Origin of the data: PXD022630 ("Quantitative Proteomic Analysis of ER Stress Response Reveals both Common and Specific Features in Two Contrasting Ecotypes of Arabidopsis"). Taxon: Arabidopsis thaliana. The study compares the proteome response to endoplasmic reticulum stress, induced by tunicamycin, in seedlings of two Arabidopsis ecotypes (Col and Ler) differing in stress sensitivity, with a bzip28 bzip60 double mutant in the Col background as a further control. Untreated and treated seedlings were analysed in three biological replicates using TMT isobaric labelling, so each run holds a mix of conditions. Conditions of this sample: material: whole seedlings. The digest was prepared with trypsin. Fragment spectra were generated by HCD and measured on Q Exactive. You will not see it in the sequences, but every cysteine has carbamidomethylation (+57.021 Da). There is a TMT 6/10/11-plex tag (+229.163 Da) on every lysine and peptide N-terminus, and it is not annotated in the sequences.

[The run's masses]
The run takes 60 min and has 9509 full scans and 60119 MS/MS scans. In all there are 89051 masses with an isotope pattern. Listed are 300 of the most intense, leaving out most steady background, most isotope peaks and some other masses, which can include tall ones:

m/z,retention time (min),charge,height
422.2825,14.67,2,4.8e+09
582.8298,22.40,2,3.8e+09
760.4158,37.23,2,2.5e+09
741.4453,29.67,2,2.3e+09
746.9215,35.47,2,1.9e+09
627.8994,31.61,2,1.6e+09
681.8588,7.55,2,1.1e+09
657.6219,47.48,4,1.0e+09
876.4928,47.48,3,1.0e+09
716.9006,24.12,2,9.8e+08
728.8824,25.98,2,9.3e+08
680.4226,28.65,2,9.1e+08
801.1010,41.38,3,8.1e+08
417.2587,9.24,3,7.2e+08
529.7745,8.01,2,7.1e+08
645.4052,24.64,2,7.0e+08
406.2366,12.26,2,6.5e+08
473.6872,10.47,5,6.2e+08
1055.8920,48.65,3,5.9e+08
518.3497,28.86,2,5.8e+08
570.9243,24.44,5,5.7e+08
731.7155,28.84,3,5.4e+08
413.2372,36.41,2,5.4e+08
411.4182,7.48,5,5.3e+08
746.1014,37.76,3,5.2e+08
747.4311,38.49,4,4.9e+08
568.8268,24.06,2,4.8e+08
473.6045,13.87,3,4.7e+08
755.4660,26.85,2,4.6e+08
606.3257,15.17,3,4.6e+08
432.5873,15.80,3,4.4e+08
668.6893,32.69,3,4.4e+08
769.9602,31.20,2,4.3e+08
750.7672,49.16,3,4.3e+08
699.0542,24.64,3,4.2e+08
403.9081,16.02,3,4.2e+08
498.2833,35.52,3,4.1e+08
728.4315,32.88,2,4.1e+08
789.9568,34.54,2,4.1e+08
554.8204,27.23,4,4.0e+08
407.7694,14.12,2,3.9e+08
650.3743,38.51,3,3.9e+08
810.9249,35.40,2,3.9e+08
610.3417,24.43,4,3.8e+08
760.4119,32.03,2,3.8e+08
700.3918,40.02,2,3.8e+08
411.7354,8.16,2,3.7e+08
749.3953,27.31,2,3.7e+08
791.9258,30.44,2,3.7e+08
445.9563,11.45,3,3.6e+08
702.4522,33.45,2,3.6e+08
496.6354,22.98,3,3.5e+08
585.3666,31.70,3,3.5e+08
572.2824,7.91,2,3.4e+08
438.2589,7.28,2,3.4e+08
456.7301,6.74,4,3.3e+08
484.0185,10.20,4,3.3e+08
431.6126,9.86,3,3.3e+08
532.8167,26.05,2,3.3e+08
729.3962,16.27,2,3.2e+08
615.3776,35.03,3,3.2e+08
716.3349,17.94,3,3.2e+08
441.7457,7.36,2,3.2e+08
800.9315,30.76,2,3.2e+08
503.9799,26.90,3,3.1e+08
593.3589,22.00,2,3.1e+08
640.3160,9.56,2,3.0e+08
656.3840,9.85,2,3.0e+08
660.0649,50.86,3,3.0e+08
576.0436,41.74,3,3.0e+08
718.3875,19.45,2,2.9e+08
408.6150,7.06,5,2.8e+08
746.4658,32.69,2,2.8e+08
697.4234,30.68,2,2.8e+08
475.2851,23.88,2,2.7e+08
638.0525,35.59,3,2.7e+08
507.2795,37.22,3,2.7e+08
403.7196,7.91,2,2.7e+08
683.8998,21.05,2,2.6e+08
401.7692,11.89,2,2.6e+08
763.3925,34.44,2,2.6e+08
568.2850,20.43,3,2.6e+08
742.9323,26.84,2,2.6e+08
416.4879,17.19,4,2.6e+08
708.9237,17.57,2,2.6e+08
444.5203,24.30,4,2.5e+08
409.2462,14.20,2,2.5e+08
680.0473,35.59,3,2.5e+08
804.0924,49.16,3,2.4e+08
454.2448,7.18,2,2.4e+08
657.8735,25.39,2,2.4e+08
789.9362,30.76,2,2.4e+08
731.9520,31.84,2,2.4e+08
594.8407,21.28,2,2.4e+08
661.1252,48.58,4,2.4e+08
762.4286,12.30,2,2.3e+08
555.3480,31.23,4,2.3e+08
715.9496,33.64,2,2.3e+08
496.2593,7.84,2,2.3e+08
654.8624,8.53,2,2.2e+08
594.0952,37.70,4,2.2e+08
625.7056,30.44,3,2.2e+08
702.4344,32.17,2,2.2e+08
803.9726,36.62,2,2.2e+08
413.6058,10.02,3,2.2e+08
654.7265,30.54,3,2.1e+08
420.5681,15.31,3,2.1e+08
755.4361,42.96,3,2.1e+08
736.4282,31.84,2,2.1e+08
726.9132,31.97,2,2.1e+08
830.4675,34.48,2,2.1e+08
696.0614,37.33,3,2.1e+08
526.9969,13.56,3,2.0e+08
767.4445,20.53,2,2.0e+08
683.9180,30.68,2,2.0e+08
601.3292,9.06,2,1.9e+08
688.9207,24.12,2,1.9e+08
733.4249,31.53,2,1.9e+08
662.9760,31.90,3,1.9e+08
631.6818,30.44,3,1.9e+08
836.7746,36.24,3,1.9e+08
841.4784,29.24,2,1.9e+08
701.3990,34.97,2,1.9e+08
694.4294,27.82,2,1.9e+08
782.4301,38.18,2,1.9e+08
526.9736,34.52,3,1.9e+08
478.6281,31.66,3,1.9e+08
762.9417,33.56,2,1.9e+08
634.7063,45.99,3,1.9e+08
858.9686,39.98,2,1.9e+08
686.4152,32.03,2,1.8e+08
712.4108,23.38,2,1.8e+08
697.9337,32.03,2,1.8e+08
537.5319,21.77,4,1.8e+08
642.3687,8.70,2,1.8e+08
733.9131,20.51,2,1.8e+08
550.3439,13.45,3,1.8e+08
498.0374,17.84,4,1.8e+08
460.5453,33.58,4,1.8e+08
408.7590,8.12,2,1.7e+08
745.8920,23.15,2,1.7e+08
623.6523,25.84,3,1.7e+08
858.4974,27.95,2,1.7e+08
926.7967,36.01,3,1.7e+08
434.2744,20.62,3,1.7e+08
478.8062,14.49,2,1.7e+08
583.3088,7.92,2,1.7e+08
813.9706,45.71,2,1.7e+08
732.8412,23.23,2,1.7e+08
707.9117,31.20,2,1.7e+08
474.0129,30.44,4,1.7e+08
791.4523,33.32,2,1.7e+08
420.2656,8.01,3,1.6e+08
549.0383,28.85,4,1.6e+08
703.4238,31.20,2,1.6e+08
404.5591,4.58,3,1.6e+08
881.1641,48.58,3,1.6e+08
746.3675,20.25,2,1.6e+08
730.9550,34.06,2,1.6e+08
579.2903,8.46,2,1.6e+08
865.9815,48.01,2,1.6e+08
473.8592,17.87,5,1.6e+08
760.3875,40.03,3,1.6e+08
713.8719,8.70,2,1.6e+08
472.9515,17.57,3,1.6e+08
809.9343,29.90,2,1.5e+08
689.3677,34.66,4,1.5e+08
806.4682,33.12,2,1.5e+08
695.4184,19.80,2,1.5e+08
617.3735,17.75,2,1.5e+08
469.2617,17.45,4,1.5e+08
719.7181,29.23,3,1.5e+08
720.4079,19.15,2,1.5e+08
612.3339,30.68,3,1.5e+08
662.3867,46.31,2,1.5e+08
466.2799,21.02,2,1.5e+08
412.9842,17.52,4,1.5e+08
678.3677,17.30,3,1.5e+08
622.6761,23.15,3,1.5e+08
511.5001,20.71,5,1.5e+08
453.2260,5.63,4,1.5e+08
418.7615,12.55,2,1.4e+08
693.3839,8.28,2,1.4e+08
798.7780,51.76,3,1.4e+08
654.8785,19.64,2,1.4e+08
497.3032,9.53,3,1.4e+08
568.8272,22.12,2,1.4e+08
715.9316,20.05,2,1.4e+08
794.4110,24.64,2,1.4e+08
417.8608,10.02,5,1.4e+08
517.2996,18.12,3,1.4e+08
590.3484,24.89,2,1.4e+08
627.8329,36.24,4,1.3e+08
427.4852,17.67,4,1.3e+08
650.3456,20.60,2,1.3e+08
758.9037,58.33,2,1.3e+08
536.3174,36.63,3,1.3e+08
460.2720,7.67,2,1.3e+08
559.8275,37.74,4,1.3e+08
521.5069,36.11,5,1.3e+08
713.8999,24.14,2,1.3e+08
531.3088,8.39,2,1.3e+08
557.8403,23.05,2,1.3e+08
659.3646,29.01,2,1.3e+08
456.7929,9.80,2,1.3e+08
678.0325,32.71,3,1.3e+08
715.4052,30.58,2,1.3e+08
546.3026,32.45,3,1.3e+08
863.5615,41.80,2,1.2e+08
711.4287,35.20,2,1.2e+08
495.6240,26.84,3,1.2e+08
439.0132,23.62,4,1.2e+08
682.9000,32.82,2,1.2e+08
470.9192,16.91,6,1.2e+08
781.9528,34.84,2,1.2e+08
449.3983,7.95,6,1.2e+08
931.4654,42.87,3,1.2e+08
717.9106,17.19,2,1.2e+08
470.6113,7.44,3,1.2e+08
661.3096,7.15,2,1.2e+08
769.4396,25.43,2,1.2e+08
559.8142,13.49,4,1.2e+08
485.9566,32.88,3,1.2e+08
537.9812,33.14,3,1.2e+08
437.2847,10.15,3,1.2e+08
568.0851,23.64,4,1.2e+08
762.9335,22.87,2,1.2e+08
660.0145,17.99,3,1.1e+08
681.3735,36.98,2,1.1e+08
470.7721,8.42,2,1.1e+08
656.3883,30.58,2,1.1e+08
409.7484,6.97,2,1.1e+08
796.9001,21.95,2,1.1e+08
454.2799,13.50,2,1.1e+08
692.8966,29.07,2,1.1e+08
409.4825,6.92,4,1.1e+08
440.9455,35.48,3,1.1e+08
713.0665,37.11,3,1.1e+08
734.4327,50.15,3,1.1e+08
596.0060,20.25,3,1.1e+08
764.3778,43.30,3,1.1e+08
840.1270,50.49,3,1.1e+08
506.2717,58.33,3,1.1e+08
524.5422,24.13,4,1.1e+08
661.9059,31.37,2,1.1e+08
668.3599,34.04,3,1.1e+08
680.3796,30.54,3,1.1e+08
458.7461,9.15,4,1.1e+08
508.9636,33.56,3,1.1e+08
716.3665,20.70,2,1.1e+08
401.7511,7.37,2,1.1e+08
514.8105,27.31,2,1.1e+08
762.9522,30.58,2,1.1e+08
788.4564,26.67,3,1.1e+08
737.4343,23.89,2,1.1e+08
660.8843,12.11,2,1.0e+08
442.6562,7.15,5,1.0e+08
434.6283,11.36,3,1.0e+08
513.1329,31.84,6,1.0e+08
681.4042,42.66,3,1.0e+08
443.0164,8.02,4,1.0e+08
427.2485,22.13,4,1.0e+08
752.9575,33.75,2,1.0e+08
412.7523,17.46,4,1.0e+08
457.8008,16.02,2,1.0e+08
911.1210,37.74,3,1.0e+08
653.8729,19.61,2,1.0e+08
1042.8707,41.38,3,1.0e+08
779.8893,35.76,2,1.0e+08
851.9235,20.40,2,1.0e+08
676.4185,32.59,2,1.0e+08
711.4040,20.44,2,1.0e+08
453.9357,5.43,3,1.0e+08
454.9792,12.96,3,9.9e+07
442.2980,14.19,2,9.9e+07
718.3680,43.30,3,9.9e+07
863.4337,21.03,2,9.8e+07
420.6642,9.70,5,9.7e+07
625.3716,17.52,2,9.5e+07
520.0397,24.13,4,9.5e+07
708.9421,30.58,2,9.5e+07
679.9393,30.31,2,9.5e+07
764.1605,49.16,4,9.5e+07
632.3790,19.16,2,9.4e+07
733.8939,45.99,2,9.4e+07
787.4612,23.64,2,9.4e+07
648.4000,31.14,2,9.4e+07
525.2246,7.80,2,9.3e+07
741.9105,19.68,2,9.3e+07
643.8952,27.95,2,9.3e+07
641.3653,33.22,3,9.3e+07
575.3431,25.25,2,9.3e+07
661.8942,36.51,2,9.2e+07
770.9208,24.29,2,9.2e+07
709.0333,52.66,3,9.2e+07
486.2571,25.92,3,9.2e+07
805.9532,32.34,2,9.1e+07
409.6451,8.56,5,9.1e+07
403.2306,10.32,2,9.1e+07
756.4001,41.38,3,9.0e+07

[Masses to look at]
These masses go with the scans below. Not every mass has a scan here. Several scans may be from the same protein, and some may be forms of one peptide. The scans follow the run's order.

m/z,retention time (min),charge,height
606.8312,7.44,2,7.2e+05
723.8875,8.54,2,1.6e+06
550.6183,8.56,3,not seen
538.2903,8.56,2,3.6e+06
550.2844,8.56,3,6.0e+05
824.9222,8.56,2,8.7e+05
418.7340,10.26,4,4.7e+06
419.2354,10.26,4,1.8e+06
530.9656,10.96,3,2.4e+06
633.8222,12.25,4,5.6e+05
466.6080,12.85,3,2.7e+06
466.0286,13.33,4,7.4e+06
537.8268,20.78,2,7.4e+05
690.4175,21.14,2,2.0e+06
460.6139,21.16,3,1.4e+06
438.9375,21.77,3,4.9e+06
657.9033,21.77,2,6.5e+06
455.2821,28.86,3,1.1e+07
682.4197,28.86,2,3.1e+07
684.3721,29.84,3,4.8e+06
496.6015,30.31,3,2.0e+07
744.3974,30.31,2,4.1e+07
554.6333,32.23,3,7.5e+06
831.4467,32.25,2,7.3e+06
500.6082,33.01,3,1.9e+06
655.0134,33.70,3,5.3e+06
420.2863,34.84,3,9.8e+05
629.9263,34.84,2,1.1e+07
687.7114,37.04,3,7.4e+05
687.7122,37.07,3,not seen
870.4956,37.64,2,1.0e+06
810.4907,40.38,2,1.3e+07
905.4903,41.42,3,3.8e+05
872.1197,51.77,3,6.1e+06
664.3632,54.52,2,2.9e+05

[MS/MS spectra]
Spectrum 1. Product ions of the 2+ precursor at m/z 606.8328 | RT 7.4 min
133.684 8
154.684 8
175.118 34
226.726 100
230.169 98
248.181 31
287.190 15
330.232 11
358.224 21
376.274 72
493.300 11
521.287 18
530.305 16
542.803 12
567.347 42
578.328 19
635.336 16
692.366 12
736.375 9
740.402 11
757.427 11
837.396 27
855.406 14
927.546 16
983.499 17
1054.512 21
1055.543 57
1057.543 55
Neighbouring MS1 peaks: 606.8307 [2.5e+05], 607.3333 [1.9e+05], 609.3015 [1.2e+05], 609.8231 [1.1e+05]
Ions assigned: y1 (376.27), y3 (578.33), y4 (692.37), b1 (287.19), b2 (358.22), b3 (521.29), b4 (635.34), b6 (837.40), a2 (330.23), a3 (493.30), tag ion (230.17)
Likeliest peptide: GAYNSDK - confident, 99%
From: Beta-galactosidase 9 (BGAL9, Q9SCV3)

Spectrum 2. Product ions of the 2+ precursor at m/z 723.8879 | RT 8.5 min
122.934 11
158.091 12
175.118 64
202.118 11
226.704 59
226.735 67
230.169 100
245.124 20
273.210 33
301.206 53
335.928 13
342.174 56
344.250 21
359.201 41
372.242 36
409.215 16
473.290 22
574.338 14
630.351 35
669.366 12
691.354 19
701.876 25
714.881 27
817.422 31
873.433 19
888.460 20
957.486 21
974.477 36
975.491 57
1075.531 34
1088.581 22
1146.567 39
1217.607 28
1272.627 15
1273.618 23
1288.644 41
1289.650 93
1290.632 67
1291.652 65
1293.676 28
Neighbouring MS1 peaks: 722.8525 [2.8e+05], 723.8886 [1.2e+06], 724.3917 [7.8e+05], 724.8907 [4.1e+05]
Ions assigned: y1 (175.12), y3 (359.20), y6 (630.35), y9 (873.43), y10 (974.48), y11 (1075.53), y12 (1146.57), b1 (301.21), b2 (372.24), b3 (473.29), b4 (574.34), b7 (817.42), b8 (888.46), b9 (975.49), b10 (1088.58), y1-NH3 (158.09), y2-NH3 (245.12), y3-NH3 (342.17), b9-H2O (957.49), a1 (273.21), a2 (344.25), precursor-H2O++ (714.88), tag ion (230.17)
Likeliest peptide: AATTGGEASIPSR - confident, 99%
From: hypothetical protein (AT9943_LOCUS18035, A0A7G2F4B1)

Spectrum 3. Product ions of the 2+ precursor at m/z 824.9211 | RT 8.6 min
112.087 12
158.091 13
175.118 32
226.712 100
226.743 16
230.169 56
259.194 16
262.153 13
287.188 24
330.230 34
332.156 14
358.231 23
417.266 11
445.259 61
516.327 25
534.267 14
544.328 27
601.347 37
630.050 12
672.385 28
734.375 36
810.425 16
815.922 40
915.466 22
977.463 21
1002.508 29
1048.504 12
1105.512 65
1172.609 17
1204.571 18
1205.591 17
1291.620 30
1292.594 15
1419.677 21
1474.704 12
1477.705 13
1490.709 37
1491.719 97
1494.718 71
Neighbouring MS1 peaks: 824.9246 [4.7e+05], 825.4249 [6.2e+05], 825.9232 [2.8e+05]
Ions assigned: y1 (175.12), y2 (262.15), y5 (534.27), y7 (734.38), y10 (977.46), y11 (1048.50), y12 (1105.51), y13 (1204.57), y14 (1291.62), b1 (287.19), b2 (358.23), b3 (445.26), b4 (544.33), b5 (601.35), b6 (672.39), b9 (915.47), b10 (1002.51), b12 (1172.61), b15 (1474.70), y1-NH3 (158.09), y3-NH3 (332.16), a1 (259.19), a2 (330.23), a3 (417.27), a4 (516.33), precursor-H2O++ (815.92), immonium R-NH3 (112.09), tag ion (230.17), y13 isotope (1205.59)
Likeliest peptide: GASVGAGGESLGQSSR - confident, 99%
From: J domain-containing protein required for chloroplast accumulation response 1 (JAC1, Q9C9Q4)

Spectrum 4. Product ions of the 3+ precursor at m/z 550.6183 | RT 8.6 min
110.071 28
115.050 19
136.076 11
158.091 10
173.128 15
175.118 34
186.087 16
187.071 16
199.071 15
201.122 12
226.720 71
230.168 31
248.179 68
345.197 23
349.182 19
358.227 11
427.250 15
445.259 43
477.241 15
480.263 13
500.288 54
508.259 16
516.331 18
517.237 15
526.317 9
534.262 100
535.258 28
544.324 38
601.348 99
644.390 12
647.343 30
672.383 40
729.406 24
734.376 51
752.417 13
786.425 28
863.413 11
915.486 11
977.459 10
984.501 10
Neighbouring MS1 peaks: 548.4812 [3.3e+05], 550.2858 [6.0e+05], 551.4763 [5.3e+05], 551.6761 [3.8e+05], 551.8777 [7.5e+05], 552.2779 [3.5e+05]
Ions assigned: y1 (175.12), y3 (349.18), y4 (477.24), y5 (534.26), y6 (647.34), y7 (734.38), y8 (863.41), y10 (977.46), b2 (358.23), b3 (445.26), b4 (544.32), b5 (601.35), b6 (672.38), b7 (729.41), b8 (786.43), y1-NH3 (158.09), y5-NH3 (517.24), b3-H2O (427.25), b4-H2O (526.32), a4 (516.33), a6 (644.39), GG internal (115.05), SL-CO internal (173.13), GQ internal (186.09), GE internal (187.07), SL internal (201.12), tag ion (230.17), y5 isotope (535.26)
Likeliest peptide: GASVGAGGESLGQSSR at M+1 - confident, 99%
From: J domain-containing protein required for chloroplast accumulation response 1 (JAC1, Q9C9Q4)

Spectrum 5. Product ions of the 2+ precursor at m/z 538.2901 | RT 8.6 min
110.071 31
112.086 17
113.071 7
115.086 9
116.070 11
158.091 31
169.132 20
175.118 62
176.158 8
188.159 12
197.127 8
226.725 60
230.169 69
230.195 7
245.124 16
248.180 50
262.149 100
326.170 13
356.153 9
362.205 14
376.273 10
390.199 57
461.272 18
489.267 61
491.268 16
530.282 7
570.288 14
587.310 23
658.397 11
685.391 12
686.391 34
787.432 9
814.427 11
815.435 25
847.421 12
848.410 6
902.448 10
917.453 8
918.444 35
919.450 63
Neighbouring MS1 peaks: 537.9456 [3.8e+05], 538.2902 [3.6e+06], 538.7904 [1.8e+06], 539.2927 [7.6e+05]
Ions assigned: y1 (175.12), y2 (262.15), y5 (587.31), b1 (390.20), b2 (489.27), b4 (685.39), b5 (814.43), y1-NH3 (158.09), y2-NH3 (245.12), y5-NH3 (570.29), a1 (362.21), a2 (461.27), VP-CO internal (169.13), VP internal (197.13), PVE internal (326.17), immonium R-NH3 (112.09), tag ion (230.17)
Likeliest peptide: CVPVESR - fairly confident, 90%
From: Calcium-transporting ATPase 4, plasma membrane-type (ACA4, O22218)

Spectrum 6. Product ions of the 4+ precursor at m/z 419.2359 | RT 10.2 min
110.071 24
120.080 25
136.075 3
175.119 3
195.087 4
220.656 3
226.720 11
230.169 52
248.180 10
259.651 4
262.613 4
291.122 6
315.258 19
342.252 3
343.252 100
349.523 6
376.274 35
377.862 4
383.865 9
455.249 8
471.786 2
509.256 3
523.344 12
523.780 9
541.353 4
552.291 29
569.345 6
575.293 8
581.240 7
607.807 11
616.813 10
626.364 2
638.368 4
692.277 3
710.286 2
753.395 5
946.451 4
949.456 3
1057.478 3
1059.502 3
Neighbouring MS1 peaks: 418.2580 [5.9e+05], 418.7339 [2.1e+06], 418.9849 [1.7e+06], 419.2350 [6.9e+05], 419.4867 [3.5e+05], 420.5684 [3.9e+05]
Ions assigned: y1 (376.27), y2 (523.34), y3 (638.37), y4 (753.40), y5++ (455.25), y6++ (523.78), y6+++ (349.52), y7++ (552.29), y8++ (616.81), b1 (343.25), b3 (569.35), b4 (626.36), b8++ (575.29), b8+++ (383.87), y8-H2O++ (607.81), a1 (315.26), a3 (541.35), GH internal (195.09), immonium H (110.07), immonium F (120.08), tag ion (230.17)
Likeliest peptide: LPEGHRDDFK at M+2 - confident, 99%
From: Aromatic aminotransferase ISS1 (ISS1, Q9C969)

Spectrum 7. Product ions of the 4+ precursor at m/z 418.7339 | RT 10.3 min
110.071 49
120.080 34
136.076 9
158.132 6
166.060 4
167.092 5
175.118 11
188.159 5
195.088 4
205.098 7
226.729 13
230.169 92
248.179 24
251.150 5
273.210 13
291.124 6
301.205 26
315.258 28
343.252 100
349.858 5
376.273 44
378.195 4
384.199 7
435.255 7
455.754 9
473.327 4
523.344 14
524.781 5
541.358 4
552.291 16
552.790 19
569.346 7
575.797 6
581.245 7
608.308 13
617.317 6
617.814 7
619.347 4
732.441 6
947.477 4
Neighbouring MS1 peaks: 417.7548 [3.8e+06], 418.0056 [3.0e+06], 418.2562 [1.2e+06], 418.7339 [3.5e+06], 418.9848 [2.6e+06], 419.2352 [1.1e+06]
Ions assigned: y1 (376.27), y2 (523.34), y7++ (552.29), b1 (343.25), b3 (569.35), a1 (315.26), GH-CO internal (167.09), GH internal (195.09), immonium H (110.07), immonium F (120.08), tag ion (230.17), y7++ isotope (552.79)
Likeliest peptide: LPEGHRDDFK - leaning, 80%
From: Aromatic aminotransferase ISS1 (ISS1, Q9C969), if the peptide is right

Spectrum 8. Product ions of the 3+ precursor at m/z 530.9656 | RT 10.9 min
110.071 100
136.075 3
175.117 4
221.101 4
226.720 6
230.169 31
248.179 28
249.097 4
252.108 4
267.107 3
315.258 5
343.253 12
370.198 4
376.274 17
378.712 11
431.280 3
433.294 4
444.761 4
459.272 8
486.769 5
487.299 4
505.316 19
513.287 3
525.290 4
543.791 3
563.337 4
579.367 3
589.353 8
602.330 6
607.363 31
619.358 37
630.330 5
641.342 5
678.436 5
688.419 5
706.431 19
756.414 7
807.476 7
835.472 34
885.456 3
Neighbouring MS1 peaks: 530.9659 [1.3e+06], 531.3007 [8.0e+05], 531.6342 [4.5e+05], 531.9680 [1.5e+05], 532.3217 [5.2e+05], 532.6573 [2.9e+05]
Ions assigned: y1 (376.27), y2 (505.32), y3 (619.36), y4 (756.41), y4++ (378.71), y5 (885.46), b1 (343.25), b3 (607.36), b4 (706.43), b5 (835.47), b6++ (486.77), b7++ (543.79), y2-H2O (487.30), y3-NH3 (602.33), y4-NH3++ (370.20), b3-H2O (589.35), b4-H2O (688.42), a1 (315.26), a3 (579.37), a4 (678.44), a5 (807.48), precursor-NH3+++ (525.29), EH-H2O internal (249.10), HN internal (252.11), EH internal (267.11), immonium H (110.07), immonium Y (136.08), tag ion (230.17)
Likeliest peptide: IYTVEHNEK - confident, 99%
From: Beta-galactosidase 9 (BGAL9, Q9SCV3)

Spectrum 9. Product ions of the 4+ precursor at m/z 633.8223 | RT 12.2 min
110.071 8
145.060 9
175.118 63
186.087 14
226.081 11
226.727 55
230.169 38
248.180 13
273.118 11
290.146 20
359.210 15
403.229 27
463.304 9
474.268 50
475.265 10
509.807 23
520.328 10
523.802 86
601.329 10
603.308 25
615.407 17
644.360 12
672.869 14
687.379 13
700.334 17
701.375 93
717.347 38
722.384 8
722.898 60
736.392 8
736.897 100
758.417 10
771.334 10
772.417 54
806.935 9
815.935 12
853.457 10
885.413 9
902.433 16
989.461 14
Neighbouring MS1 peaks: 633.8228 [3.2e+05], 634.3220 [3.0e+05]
Ions assigned: y1 (175.12), y2 (290.15), y3 (403.23), y4 (474.27), y5 (603.31), y6 (717.35), y8 (902.43), y9 (989.46), b1 (359.21), b5++ (523.80), b8++ (644.36), b9++ (672.87), b10++ (701.38), b11++ (736.90), b12++ (772.42), b13++ (815.94), y2-NH3 (273.12), y6-NH3 (700.33), y8-NH3 (885.41), b13-H2O++ (806.94), GS internal (145.06), GQ internal (186.09), tag ion (230.17), y4 isotope (475.27)
Likeliest peptide: EWGSKPGSGGAASGQNEAIDR - confident, 99%
From: hypothetical protein (AT9943_LOCUS8299, A0A7G2EEZ1)

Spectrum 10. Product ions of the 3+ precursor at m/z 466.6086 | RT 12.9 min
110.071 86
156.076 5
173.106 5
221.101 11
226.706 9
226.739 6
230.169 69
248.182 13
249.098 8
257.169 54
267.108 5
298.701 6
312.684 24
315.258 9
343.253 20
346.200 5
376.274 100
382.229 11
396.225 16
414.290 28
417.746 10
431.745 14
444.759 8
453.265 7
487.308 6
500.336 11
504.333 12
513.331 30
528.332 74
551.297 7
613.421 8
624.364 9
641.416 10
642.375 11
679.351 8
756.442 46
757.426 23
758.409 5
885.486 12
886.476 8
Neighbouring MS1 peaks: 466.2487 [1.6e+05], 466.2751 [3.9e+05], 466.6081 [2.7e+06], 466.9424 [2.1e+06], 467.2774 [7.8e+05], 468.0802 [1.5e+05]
Ions assigned: y1 (376.27), y2 (513.33), y2++ (257.17), y3 (642.38), b1 (343.25), b2 (414.29), b3 (528.33), b4 (641.42), b5 (756.44), b6 (885.49), y3-H2O (624.36), y3-H2O++ (312.68), a1 (315.26), a3 (500.34), a4 (613.42), EH-H2O internal (249.10), EH internal (267.11), immonium H (110.07), tag ion (230.17), b6 isotope (886.48)
Likeliest peptide: LANIDEHK - confident, 99%
From: Beta-galactosidase 9 (BGAL9, Q9SCV3)

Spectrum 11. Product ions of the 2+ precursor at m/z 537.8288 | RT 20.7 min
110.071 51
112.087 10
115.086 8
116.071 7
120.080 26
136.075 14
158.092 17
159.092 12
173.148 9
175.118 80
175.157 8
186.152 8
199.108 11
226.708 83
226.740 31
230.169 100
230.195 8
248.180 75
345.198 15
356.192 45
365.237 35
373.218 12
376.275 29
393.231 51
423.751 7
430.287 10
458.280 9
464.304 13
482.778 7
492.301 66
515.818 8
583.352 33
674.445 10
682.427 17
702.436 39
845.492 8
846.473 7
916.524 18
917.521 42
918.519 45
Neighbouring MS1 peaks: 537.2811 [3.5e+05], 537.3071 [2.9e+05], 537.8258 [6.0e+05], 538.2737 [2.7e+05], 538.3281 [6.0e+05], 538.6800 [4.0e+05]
Ions assigned: y1 (175.12), y3 (373.22), y5 (583.35), y6 (682.43), b1 (393.23), b2 (492.30), b4 (702.44), y1-NH3 (158.09), y3-NH3 (356.19), a1 (365.24), a2 (464.30), a4 (674.45), immonium R-NH3 (112.09), immonium Y (136.08), tag ion (230.17)
Likeliest peptide: YVPLPTR - leaning, 80%
From: ADP,ATP carrier protein 1, chloroplastic (AATP1, Q39002) (or a close relative), if the peptide is right

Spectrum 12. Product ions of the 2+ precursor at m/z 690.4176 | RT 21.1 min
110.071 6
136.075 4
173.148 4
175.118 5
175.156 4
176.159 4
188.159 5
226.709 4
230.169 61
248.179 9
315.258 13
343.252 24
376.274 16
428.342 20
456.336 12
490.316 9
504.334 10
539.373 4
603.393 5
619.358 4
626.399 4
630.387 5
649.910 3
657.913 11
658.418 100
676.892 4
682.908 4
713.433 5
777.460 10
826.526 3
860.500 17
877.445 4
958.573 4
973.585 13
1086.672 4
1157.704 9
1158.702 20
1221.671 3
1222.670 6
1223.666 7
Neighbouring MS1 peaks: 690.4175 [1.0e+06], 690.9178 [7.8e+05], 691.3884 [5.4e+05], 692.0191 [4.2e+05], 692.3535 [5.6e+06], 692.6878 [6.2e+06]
Ions assigned: y1 (376.27), y2 (490.32), b1 (343.25), b2 (456.34), y6-CH4SO (860.50), y7-CH4SO (973.59), b3-CH4SO (539.37), b4-CH4SO (626.40), b5-CH4SO (713.43), b6-CH4SO (826.53), a1 (315.26), a2 (428.34), precursor-CH4SO++ (658.42), tag ion (230.17)
Likeliest peptide: LIM[Oxidation]SSINK - confident, 99%
From: Glutamate decarboxylase 1 (GAD1, Q42521)

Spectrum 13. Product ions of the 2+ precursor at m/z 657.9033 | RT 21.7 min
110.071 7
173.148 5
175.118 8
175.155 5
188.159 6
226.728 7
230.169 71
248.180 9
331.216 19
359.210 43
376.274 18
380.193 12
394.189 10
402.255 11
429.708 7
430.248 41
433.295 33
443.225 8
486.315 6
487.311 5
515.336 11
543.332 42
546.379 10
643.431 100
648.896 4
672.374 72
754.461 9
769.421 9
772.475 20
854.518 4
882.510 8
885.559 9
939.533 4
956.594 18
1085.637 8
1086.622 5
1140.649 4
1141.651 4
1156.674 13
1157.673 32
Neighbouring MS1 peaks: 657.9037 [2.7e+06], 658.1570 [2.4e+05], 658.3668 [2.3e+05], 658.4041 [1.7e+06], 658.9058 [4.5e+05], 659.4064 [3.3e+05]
Ions assigned: y1 (376.27), y2 (433.30), y3 (546.38), y4 (643.43), y5 (772.48), y6 (885.56), y7 (956.59), b1 (359.21), b2 (430.25), b3 (543.33), b4 (672.37), b5 (769.42), b6 (882.51), b7 (939.53), y5-H2O (754.46), a1 (331.22), a2 (402.26), a3 (515.34), a6 (854.52), precursor-H2O++ (648.90), tag ion (230.17)
Likeliest peptide: EALEPLGK - confident, 99%
From: Aromatic aminotransferase ISS1 (ISS1, Q9C969)

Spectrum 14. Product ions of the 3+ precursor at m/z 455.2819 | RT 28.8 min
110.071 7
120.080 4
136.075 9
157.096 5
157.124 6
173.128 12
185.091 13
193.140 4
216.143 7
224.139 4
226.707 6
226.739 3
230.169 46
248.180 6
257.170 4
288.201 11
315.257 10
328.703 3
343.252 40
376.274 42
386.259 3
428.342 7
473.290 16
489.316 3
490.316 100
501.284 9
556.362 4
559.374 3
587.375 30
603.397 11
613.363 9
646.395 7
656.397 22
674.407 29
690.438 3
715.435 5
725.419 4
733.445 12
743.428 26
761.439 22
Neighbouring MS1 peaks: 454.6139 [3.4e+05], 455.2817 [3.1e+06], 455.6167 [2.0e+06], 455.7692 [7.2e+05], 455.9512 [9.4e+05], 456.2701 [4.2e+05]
Against scan 12, the neutral mass is about 16.00 Da lighter. Shared peaks include scan 12's b1, y1 and y2.
Ions assigned: y1 (376.27), y2 (490.32), y3 (603.40), b1 (343.25), b3 (587.38), b4 (674.41), b5 (761.44), y2-NH3 (473.29), b4-H2O (656.40), b5-H2O (743.43), a1 (315.26), a2 (428.34), a5 (733.45), tag ion (230.17)
Likeliest peptide: LIMSSINK - confident, 99%
From: Glutamate decarboxylase 1 (GAD1, Q42521)

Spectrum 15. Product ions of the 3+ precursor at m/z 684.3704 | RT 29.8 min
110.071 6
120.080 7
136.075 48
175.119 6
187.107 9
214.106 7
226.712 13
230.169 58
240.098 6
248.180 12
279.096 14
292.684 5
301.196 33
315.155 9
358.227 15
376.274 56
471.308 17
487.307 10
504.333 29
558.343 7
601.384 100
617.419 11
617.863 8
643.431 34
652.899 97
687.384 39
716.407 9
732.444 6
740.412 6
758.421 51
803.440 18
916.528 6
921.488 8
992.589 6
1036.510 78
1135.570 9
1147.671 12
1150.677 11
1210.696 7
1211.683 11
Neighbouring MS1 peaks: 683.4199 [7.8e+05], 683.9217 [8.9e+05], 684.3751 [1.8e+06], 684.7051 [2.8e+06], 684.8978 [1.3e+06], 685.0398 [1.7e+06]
Ions assigned: y1 (376.27), y2 (504.33), y3 (601.38), y3++ (301.20), y4 (716.41), y5 (803.44), y6 (916.53), b1 (358.23), b2 (471.31), b3 (558.34), b4 (687.38), b5 (758.42), b6 (921.49), b7 (1036.51), b8 (1135.57), y2-NH3 (487.31), y3-NH3++ (292.68), b5-H2O (740.41), YD internal (279.10), immonium Y (136.08), tag ion (230.17)
Likeliest peptide: QISEAYDVLSDPQK - confident, 99%
From: hypothetical protein (AT9943_LOCUS18035, A0A7G2F4B1)

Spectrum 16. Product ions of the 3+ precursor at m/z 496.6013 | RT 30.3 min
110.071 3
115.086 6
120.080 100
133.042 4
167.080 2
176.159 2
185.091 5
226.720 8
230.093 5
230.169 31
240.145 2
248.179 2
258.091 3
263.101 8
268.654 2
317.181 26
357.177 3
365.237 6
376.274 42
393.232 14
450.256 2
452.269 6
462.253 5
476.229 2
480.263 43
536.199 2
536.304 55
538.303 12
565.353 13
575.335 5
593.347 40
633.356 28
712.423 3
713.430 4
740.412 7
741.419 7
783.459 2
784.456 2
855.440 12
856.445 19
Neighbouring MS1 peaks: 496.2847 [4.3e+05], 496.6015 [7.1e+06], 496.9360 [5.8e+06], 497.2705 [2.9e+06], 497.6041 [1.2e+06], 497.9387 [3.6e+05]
Ions assigned: y1 (376.27), y2 (536.30), y2++ (268.65), y3 (633.36), y3++ (317.18), b1 (393.23), b2 (480.26), b3 (593.35), b4 (740.41), b5 (855.44), b2-H2O (462.25), b3-H2O (575.34), a1 (365.24), a2 (452.27), a3 (565.35), a4 (712.42), PC-CO internal (230.09), PC internal (258.09), FD internal (263.10), immonium F (120.08), immonium C(cam) (133.04), tag ion (230.17)
Likeliest peptide: YSLFDPCK - confident, 99%
From: ADP,ATP carrier protein 1, chloroplastic (AATP1, Q39002) (or a close relative)

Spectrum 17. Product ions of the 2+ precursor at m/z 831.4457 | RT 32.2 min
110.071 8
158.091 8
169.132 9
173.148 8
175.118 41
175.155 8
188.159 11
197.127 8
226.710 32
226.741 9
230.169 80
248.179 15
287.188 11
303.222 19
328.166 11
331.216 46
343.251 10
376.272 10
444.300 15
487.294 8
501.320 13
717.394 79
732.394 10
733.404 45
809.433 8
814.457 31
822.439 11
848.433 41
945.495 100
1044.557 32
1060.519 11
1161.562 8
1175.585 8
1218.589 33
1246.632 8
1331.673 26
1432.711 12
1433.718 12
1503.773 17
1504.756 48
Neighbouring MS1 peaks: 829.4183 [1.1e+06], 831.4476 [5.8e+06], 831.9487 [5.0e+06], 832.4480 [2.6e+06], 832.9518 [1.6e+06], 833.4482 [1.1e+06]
Ions assigned: y1 (175.12), y4 (487.29), y7 (814.46), y9 (1060.52), y10 (1161.56), y11 (1218.59), y12 (1331.67), b1 (331.22), b2 (444.30), b3 (501.32), b5 (717.39), b6 (848.43), b7 (945.50), b8 (1044.56), b9 (1175.59), b10 (1246.63), y1-NH3 (158.09), a1 (303.22), precursor-H2O++ (822.44), PV-CO internal (169.13), PV internal (197.13), MPV internal (328.17), tag ion (230.17)
Likeliest peptide: TLGTDMPVMAQIR - confident, 99%
From: Aromatic aminotransferase ISS1 (ISS1, Q9C969)

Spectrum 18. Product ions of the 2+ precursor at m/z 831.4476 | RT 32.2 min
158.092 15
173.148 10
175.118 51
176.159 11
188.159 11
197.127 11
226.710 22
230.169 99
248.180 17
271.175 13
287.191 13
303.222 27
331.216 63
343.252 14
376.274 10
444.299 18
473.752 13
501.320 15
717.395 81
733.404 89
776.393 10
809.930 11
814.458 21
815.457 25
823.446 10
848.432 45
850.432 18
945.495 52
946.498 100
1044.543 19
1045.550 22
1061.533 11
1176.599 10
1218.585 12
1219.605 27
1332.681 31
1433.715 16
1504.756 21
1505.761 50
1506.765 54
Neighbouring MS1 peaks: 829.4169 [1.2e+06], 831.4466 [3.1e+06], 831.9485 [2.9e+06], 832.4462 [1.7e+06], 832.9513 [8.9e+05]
Same precursor as scan 17 and at about the same time. Shared peaks include that scan's b3, b5, b6, b7, b8, y1, y7 and y11.
Ions assigned: y1 (175.12), y7 (814.46), y11 (1218.59), b1 (331.22), b2 (444.30), b3 (501.32), b5 (717.40), b6 (848.43), b7 (945.50), b8 (1044.54), y1-NH3 (158.09), y2-NH3 (271.18), a1 (303.22), tag ion (230.17), b8 isotope (1045.55)
Likeliest peptide: TLGTDMPVMAQIR - confident, 99%
From: Aromatic aminotransferase ISS1 (ISS1, Q9C969)

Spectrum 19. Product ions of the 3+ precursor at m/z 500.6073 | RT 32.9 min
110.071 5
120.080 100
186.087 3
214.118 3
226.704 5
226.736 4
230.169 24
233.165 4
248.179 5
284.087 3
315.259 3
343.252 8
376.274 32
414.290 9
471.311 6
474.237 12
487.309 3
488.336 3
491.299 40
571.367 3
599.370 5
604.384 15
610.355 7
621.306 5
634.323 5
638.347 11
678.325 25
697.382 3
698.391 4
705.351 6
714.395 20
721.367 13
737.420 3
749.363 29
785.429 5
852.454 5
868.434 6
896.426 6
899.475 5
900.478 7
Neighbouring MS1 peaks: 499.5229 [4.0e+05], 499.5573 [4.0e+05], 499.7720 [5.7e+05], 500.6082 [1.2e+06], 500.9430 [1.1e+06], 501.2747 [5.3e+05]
Ions assigned: y1 (376.27), y2 (491.30), y3 (604.38), b2 (474.24), b3 (621.31), b4 (678.33), b5 (749.36), b6 (896.43), a5 (721.37), a6 (868.43), immonium F (120.08), tag ion (230.17)
Likeliest peptide: EDFGAFIDK - confident, 99%
From: TOC64-III (AXX17_At3g19030, A0A178V5L5)

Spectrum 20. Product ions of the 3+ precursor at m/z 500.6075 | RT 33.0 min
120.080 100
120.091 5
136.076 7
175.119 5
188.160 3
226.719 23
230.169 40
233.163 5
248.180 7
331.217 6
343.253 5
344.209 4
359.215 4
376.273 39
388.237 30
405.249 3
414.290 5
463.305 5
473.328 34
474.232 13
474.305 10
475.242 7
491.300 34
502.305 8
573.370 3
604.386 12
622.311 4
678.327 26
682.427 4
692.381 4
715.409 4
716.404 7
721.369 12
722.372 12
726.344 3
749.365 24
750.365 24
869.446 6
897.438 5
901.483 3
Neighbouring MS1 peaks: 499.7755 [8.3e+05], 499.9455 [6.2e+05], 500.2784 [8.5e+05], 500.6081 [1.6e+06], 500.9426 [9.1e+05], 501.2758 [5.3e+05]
The same precursor as scan 19 and at about the same time. Recurring here: that scan's b2, b4, b5, y1, y2 and y3.
Ions assigned: y1 (376.27), y2 (491.30), y3 (604.39), b1 (359.22), b2 (474.23), b4 (678.33), b5 (749.37), a1 (331.22), a5 (721.37), immonium F (120.08), tag ion (230.17), b2 isotope (475.24)
Likeliest peptide: EDFGAFIDK - confident, 99%
From: TOC64-III (AXX17_At3g19030, A0A178V5L5)

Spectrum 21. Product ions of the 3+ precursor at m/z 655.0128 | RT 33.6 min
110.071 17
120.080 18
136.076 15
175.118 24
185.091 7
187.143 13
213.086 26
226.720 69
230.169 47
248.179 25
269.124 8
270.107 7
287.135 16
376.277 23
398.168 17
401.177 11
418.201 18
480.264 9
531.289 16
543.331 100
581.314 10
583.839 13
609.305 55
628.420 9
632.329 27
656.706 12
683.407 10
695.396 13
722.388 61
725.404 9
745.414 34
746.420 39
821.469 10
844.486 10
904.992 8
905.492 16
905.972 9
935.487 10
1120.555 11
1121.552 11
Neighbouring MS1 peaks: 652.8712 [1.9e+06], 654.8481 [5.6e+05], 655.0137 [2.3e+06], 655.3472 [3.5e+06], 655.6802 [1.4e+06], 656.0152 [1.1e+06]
Ions assigned: y1 (175.12), y4 (418.20), y5 (531.29), y6 (632.33), y7 (745.41), y8 (844.49), b2 (480.26), b3 (609.31), b4 (722.39), y2-NH3 (287.14), y4-NH3 (401.18), a3 (581.31), PDG internal (270.11), PDGQ internal (398.17), immonium Y (136.08), tag ion (230.17)
Likeliest peptide: SYELPDGQVITIGGER - confident, 99%
From: Actin-11 (ACT11, P53496)

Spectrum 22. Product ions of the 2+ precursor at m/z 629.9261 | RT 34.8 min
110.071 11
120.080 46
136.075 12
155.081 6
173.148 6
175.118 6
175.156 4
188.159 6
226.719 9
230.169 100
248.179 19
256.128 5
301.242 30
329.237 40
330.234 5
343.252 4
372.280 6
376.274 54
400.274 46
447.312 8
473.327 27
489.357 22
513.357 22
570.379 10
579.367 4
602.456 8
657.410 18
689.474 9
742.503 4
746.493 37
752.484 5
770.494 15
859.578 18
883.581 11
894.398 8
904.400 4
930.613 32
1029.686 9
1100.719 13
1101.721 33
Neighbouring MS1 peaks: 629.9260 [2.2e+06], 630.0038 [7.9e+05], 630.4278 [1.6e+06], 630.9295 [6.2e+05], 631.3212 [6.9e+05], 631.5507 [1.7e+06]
Ions assigned: y1 (376.27), y2 (489.36), y4 (689.47), y5 (746.49), y6 (859.58), y7 (930.61), b1 (329.24), b2 (400.27), b3 (513.36), b4 (570.38), b5 (657.41), b6 (770.49), b7 (883.58), b6-H2O (752.48), a1 (301.24), a2 (372.28), a6 (742.50), tag ion (230.17), b1 isotope (330.23)
Likeliest peptide: VAIGSLLK - confident, 99%
From: TOC64-III (AXX17_At3g19030, A0A178V5L5)

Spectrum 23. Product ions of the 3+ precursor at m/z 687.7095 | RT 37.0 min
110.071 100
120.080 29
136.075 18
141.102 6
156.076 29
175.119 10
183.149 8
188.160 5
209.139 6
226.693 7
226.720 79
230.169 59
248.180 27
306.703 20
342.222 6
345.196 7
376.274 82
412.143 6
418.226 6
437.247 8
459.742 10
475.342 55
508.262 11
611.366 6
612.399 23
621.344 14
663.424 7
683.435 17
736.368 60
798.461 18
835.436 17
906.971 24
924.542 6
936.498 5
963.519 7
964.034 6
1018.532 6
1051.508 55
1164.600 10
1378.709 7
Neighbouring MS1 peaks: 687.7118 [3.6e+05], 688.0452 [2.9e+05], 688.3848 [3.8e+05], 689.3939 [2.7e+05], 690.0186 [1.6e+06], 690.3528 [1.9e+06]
Ions assigned: y1 (376.27), y2 (475.34), y3 (612.40), y3++ (306.70), y4 (683.44), y4++ (342.22), y5 (798.46), b1 (345.20), b2 (508.26), b3 (621.34), b4 (736.37), b5 (835.44), b6 (936.50), b7 (1051.51), b8 (1164.60), immonium H (110.07), immonium Y (136.08), tag ion (230.17)
Likeliest peptide: DYIDVTDLVDAHVK - confident, 99%
From: Putative UDP-arabinose 4-epimerase 4 (At5g44480, Q9FI17) (or a close relative)

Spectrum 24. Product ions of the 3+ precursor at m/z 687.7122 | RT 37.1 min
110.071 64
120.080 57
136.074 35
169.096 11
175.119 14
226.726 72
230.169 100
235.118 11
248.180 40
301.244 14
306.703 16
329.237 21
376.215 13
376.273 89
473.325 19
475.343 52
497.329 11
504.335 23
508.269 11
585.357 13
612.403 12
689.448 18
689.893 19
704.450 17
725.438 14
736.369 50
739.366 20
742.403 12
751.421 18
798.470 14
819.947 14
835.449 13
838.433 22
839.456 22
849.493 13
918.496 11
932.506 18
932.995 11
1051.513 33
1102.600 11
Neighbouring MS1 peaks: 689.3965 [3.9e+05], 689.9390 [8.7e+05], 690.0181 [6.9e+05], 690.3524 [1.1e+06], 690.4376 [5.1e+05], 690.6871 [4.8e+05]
Same precursor as scan 23 and at about the same time. The peaks in common include scan 23's b4, b5, b7, y1, y2, y3, y3++ and y5.
Ions assigned: y1 (376.27), y2 (475.34), y3 (612.40), y3++ (306.70), y5 (798.47), b2 (508.27), b4 (736.37), b5 (835.45), b7 (1051.51), b6-H2O (918.50), immonium H (110.07), immonium Y (136.07), tag ion (230.17)
Likeliest peptide: DYIDVTDLVDAHVK - confident, 99%
From: Putative UDP-arabinose 4-epimerase 4 (At5g44480, Q9FI17) (or a close relative)

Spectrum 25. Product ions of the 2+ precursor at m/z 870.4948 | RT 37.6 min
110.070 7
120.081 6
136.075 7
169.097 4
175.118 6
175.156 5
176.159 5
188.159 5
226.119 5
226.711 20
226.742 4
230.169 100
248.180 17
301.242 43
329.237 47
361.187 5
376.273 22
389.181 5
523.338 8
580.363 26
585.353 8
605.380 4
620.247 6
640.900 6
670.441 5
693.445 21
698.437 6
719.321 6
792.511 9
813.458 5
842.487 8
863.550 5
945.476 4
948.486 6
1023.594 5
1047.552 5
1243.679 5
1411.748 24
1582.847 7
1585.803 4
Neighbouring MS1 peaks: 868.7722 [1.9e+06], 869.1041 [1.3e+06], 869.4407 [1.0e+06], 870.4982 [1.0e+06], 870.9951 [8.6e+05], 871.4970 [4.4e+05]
Ions assigned: y1 (376.27), y2 (523.34), y3 (580.36), y4 (693.45), y5 (792.51), y6 (863.55), y7 (1023.59), y9 (1243.68), y11 (1411.75), b1 (329.24), b7 (948.49), b8 (1047.55), a1 (301.24), PA internal (169.10), PAG internal (226.12), PAGY internal (389.18), PAGYCA internal (620.25), immonium F (120.08), immonium Y (136.08), tag ion (230.17)
Likeliest peptide: VPAGYCAVLGFK - confident, 99%
From: TOC64-III (AXX17_At3g19030, A0A178V5L5)

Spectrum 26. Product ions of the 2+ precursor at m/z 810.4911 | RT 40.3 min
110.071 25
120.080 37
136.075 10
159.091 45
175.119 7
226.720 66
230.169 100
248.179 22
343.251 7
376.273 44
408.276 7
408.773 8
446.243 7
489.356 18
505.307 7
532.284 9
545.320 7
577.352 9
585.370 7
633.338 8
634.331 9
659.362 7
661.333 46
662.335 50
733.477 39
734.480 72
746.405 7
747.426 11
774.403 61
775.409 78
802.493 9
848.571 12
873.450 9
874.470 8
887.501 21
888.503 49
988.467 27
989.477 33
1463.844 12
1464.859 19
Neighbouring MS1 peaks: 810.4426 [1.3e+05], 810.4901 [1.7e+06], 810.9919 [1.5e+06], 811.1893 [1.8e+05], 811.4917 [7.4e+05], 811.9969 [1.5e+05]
Ions assigned: y1 (376.27), y2 (489.36), y4 (733.48), b4 (532.28), b5 (661.33), b6 (774.40), b7 (887.50), a5 (633.34), immonium F (120.08), tag ion (230.17)
Likeliest peptide: GSSAEIIPFLK - confident, 99%
From: ADP,ATP carrier protein 1, chloroplastic (AATP1, Q39002) (or a close relative)

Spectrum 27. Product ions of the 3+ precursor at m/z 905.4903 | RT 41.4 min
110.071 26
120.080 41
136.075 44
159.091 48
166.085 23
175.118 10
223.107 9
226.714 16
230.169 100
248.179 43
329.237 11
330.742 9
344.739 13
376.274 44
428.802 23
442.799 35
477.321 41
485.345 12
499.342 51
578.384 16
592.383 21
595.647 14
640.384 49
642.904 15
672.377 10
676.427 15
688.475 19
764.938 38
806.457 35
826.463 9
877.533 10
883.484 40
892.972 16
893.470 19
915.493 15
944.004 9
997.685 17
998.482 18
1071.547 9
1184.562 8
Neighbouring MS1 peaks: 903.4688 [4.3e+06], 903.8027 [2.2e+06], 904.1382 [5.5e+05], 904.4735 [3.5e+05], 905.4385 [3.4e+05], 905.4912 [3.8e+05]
Ions assigned: y1 (376.27), y2 (477.32), y3 (640.38), y4 (826.46), y5 (883.48), b2 (688.48), b2++ (344.74), b4++ (442.80), b5 (997.69), b5++ (499.34), b6++ (592.38), b7++ (642.90), b9++ (764.94), b11++ (915.49), b12++ (944.00), immonium Y (136.08), immonium W (159.09), tag ion (230.17)
Likeliest peptide: TKPVLWTEDWDGWYTK at M+2 - confident, 99%
From: Beta-galactosidase 9 (BGAL9, Q9SCV3)

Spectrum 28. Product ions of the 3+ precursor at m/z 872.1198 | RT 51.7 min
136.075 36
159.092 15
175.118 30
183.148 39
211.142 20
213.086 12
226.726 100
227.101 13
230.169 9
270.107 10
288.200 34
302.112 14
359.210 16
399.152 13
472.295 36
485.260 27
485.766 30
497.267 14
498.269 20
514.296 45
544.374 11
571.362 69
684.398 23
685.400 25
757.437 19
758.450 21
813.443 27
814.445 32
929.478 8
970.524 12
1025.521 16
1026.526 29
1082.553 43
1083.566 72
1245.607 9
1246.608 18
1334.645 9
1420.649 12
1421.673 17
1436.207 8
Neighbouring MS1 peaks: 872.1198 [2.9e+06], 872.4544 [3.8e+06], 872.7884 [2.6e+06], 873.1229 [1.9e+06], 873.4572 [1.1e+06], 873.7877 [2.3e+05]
Ions assigned: y1 (175.12), y2 (288.20), y4 (514.30), y6 (684.40), y7 (813.44), y9 (1025.52), y10 (1082.55), y11 (1245.61), b1 (359.21), b2 (472.30), b3 (571.36), b4 (757.44), y4-NH3 (497.27), PI-CO internal (183.15), PI internal (211.14), DP internal (213.09), PE internal (227.10), GPD internal (270.11), WD internal (302.11), GPDE internal (399.15), immonium Y (136.08), immonium W (159.09), tag ion (230.17)
Likeliest peptide: ELVWDPIISSYGPDEGLPELR - confident, 99%
From: Aromatic aminotransferase ISS1 (ISS1, Q9C969)

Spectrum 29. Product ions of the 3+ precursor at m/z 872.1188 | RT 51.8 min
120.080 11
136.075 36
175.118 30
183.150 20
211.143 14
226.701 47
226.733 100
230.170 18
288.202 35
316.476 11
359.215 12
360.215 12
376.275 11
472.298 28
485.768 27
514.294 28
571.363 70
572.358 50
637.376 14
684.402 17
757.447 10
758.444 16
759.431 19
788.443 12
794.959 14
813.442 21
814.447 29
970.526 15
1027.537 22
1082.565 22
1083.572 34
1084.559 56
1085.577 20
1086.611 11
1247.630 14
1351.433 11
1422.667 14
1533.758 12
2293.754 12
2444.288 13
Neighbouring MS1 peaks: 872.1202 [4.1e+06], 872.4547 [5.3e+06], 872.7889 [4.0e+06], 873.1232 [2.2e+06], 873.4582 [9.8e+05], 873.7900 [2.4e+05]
Same precursor as scan 28 and at about the same time. Recurring here: that scan's b2, b3, b4, y1, y2, y4, y6 and y7.
Ions assigned: y1 (175.12), y2 (288.20), y4 (514.29), y6 (684.40), y7 (813.44), b1 (359.22), b2 (472.30), b3 (571.36), b4 (757.45), immonium Y (136.08), tag ion (230.17), b3 isotope (572.36)
Likeliest peptide: ELVWDPIISSYGPDEGLPELR - confident, 99%
From: Aromatic aminotransferase ISS1 (ISS1, Q9C969)

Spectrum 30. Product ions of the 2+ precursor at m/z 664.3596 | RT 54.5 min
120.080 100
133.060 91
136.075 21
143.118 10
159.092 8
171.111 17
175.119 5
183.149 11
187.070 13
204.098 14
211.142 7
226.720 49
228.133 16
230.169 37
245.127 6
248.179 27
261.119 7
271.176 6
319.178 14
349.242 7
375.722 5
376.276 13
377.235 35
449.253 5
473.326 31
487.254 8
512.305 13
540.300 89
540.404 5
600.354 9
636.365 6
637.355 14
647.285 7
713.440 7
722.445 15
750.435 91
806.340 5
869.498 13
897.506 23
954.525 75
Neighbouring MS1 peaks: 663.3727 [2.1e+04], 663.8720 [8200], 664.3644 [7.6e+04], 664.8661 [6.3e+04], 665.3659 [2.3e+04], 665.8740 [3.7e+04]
Ions assigned: y1 (133.06), y2 (204.10), y3 (261.12), b1 (377.24), b2 (540.30), b3 (637.36), b4 (750.44), b5 (897.51), b6 (954.53), y2-NH3 (187.07), a1 (349.24), a2 (512.31), a4 (722.45), a5 (869.50), GL-CO internal (143.12), GL internal (171.11), PL-CO internal (183.15), PL internal (211.14), GLG internal (228.13), immonium F (120.08), immonium Y (136.08), tag ion (230.17)
Likeliest peptide: FYPLFGLGAN - fairly confident, 90%
From: ADP,ATP carrier protein 1, chloroplastic (AATP1, Q39002) (or a close relative)

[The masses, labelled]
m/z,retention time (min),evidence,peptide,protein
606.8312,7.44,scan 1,GAYNSDK,BGAL9
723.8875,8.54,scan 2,AATTGGEASIPSR,hypothetical protein (A0A7G2F4B1)
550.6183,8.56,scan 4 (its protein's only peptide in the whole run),GASVGAGGESLGQSSR at M+1,JAC1 (rests on one peptide)
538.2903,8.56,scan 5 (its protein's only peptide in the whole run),CVPVESR,ACA4 (rests on one peptide)
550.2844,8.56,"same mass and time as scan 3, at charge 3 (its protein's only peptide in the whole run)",GASVGAGGESLGQSSR,JAC1 (rests on one peptide)
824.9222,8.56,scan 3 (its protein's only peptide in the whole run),GASVGAGGESLGQSSR,JAC1 (rests on one peptide)
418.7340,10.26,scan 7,LPEGHRDDFK (uncertain),"ISS1, if the peptide is right"
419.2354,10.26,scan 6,LPEGHRDDFK at M+2,ISS1
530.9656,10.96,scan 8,IYTVEHNEK,BGAL9
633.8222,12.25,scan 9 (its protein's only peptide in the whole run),EWGSKPGSGGAASGQNEAIDR,hypothetical protein (A0A7G2EEZ1) (rests on one peptide)
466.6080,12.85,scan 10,LANIDEHK,BGAL9
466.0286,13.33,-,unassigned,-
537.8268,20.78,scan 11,YVPLPTR (uncertain),"AATP1 (or a close relative), if the peptide is right"
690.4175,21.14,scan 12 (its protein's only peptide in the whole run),LIM[Oxidation]SSINK,GAD1 (rests on one peptide)
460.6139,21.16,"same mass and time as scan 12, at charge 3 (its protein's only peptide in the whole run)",LIM[Oxidation]SSINK,GAD1 (rests on one peptide)
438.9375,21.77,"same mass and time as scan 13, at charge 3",EALEPLGK,ISS1
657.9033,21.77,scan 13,EALEPLGK,ISS1
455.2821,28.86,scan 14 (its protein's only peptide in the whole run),LIMSSINK,GAD1 (rests on one peptide)
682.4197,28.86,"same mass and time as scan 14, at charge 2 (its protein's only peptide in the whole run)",LIMSSINK,GAD1 (rests on one peptide)
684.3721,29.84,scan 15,QISEAYDVLSDPQK,hypothetical protein (A0A7G2F4B1)
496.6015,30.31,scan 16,YSLFDPCK,AATP1 (or a close relative)
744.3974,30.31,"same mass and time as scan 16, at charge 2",YSLFDPCK,AATP1 (or a close relative)
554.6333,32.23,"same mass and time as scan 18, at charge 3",TLGTDMPVMAQIR,ISS1
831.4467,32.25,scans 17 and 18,TLGTDMPVMAQIR,ISS1
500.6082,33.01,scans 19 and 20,EDFGAFIDK,TOC64-III (A0A178V5L5)
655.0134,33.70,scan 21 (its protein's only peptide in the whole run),SYELPDGQVITIGGER,ACT11 (rests on one peptide)
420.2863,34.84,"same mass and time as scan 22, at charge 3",VAIGSLLK,TOC64-III (A0A178V5L5)
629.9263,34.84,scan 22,VAIGSLLK,TOC64-III (A0A178V5L5)
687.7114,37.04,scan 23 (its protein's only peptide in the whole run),DYIDVTDLVDAHVK,At5g44480 (or a close relative) (rests on one peptide)
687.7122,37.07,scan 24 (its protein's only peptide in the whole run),DYIDVTDLVDAHVK,At5g44480 (or a close relative) (rests on one peptide)
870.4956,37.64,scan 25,VPAGYCAVLGFK,TOC64-III (A0A178V5L5)
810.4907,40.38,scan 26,GSSAEIIPFLK,AATP1 (or a close relative)
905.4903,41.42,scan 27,TKPVLWTEDWDGWYTK at M+2,BGAL9
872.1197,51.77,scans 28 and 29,ELVWDPIISSYGPDEGLPELR,ISS1
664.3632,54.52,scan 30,FYPLFGLGAN,AATP1 (or a close relative)

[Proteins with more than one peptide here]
- Scans 1, 8, 10 and 27: 4 peptides of Beta-galactosidase 9 (BGAL9, Q9SCV3). These scans cover residues 256-271, 392-399, 628-636 and 707-713 of its 887 residues.
- Scans 2 and 15: 2 peptides of hypothetical protein (AT9943_LOCUS18035, A0A7G2F4B1). These scans cover residues 1382-1395 and 1476-1488 of its 1668 residues.
- Scans 6, 13, 17, 18, 28 and 29: 4 peptides of Aromatic aminotransferase ISS1 (ISS1, Q9C969). These scans cover residues 11-23, 54-74, 304-311 and 327-336 of its 394 residues. Scan 7 may belong here too.
- Scans 16, 26 and 30: 3 peptides of ADP,ATP carrier protein 1, chloroplastic (AATP1, Q39002). These scans cover residues 146-156, 273-282 and 493-500 of its 624 residues. Each could also come from a close relative. Scan 11 may belong here too.
- Scans 19, 20, 22 and 25: 3 peptides of TOC64-III (AXX17_At3g19030, A0A178V5L5). These scans cover residues 32-40, 170-181 and 361-368 of its 589 residues.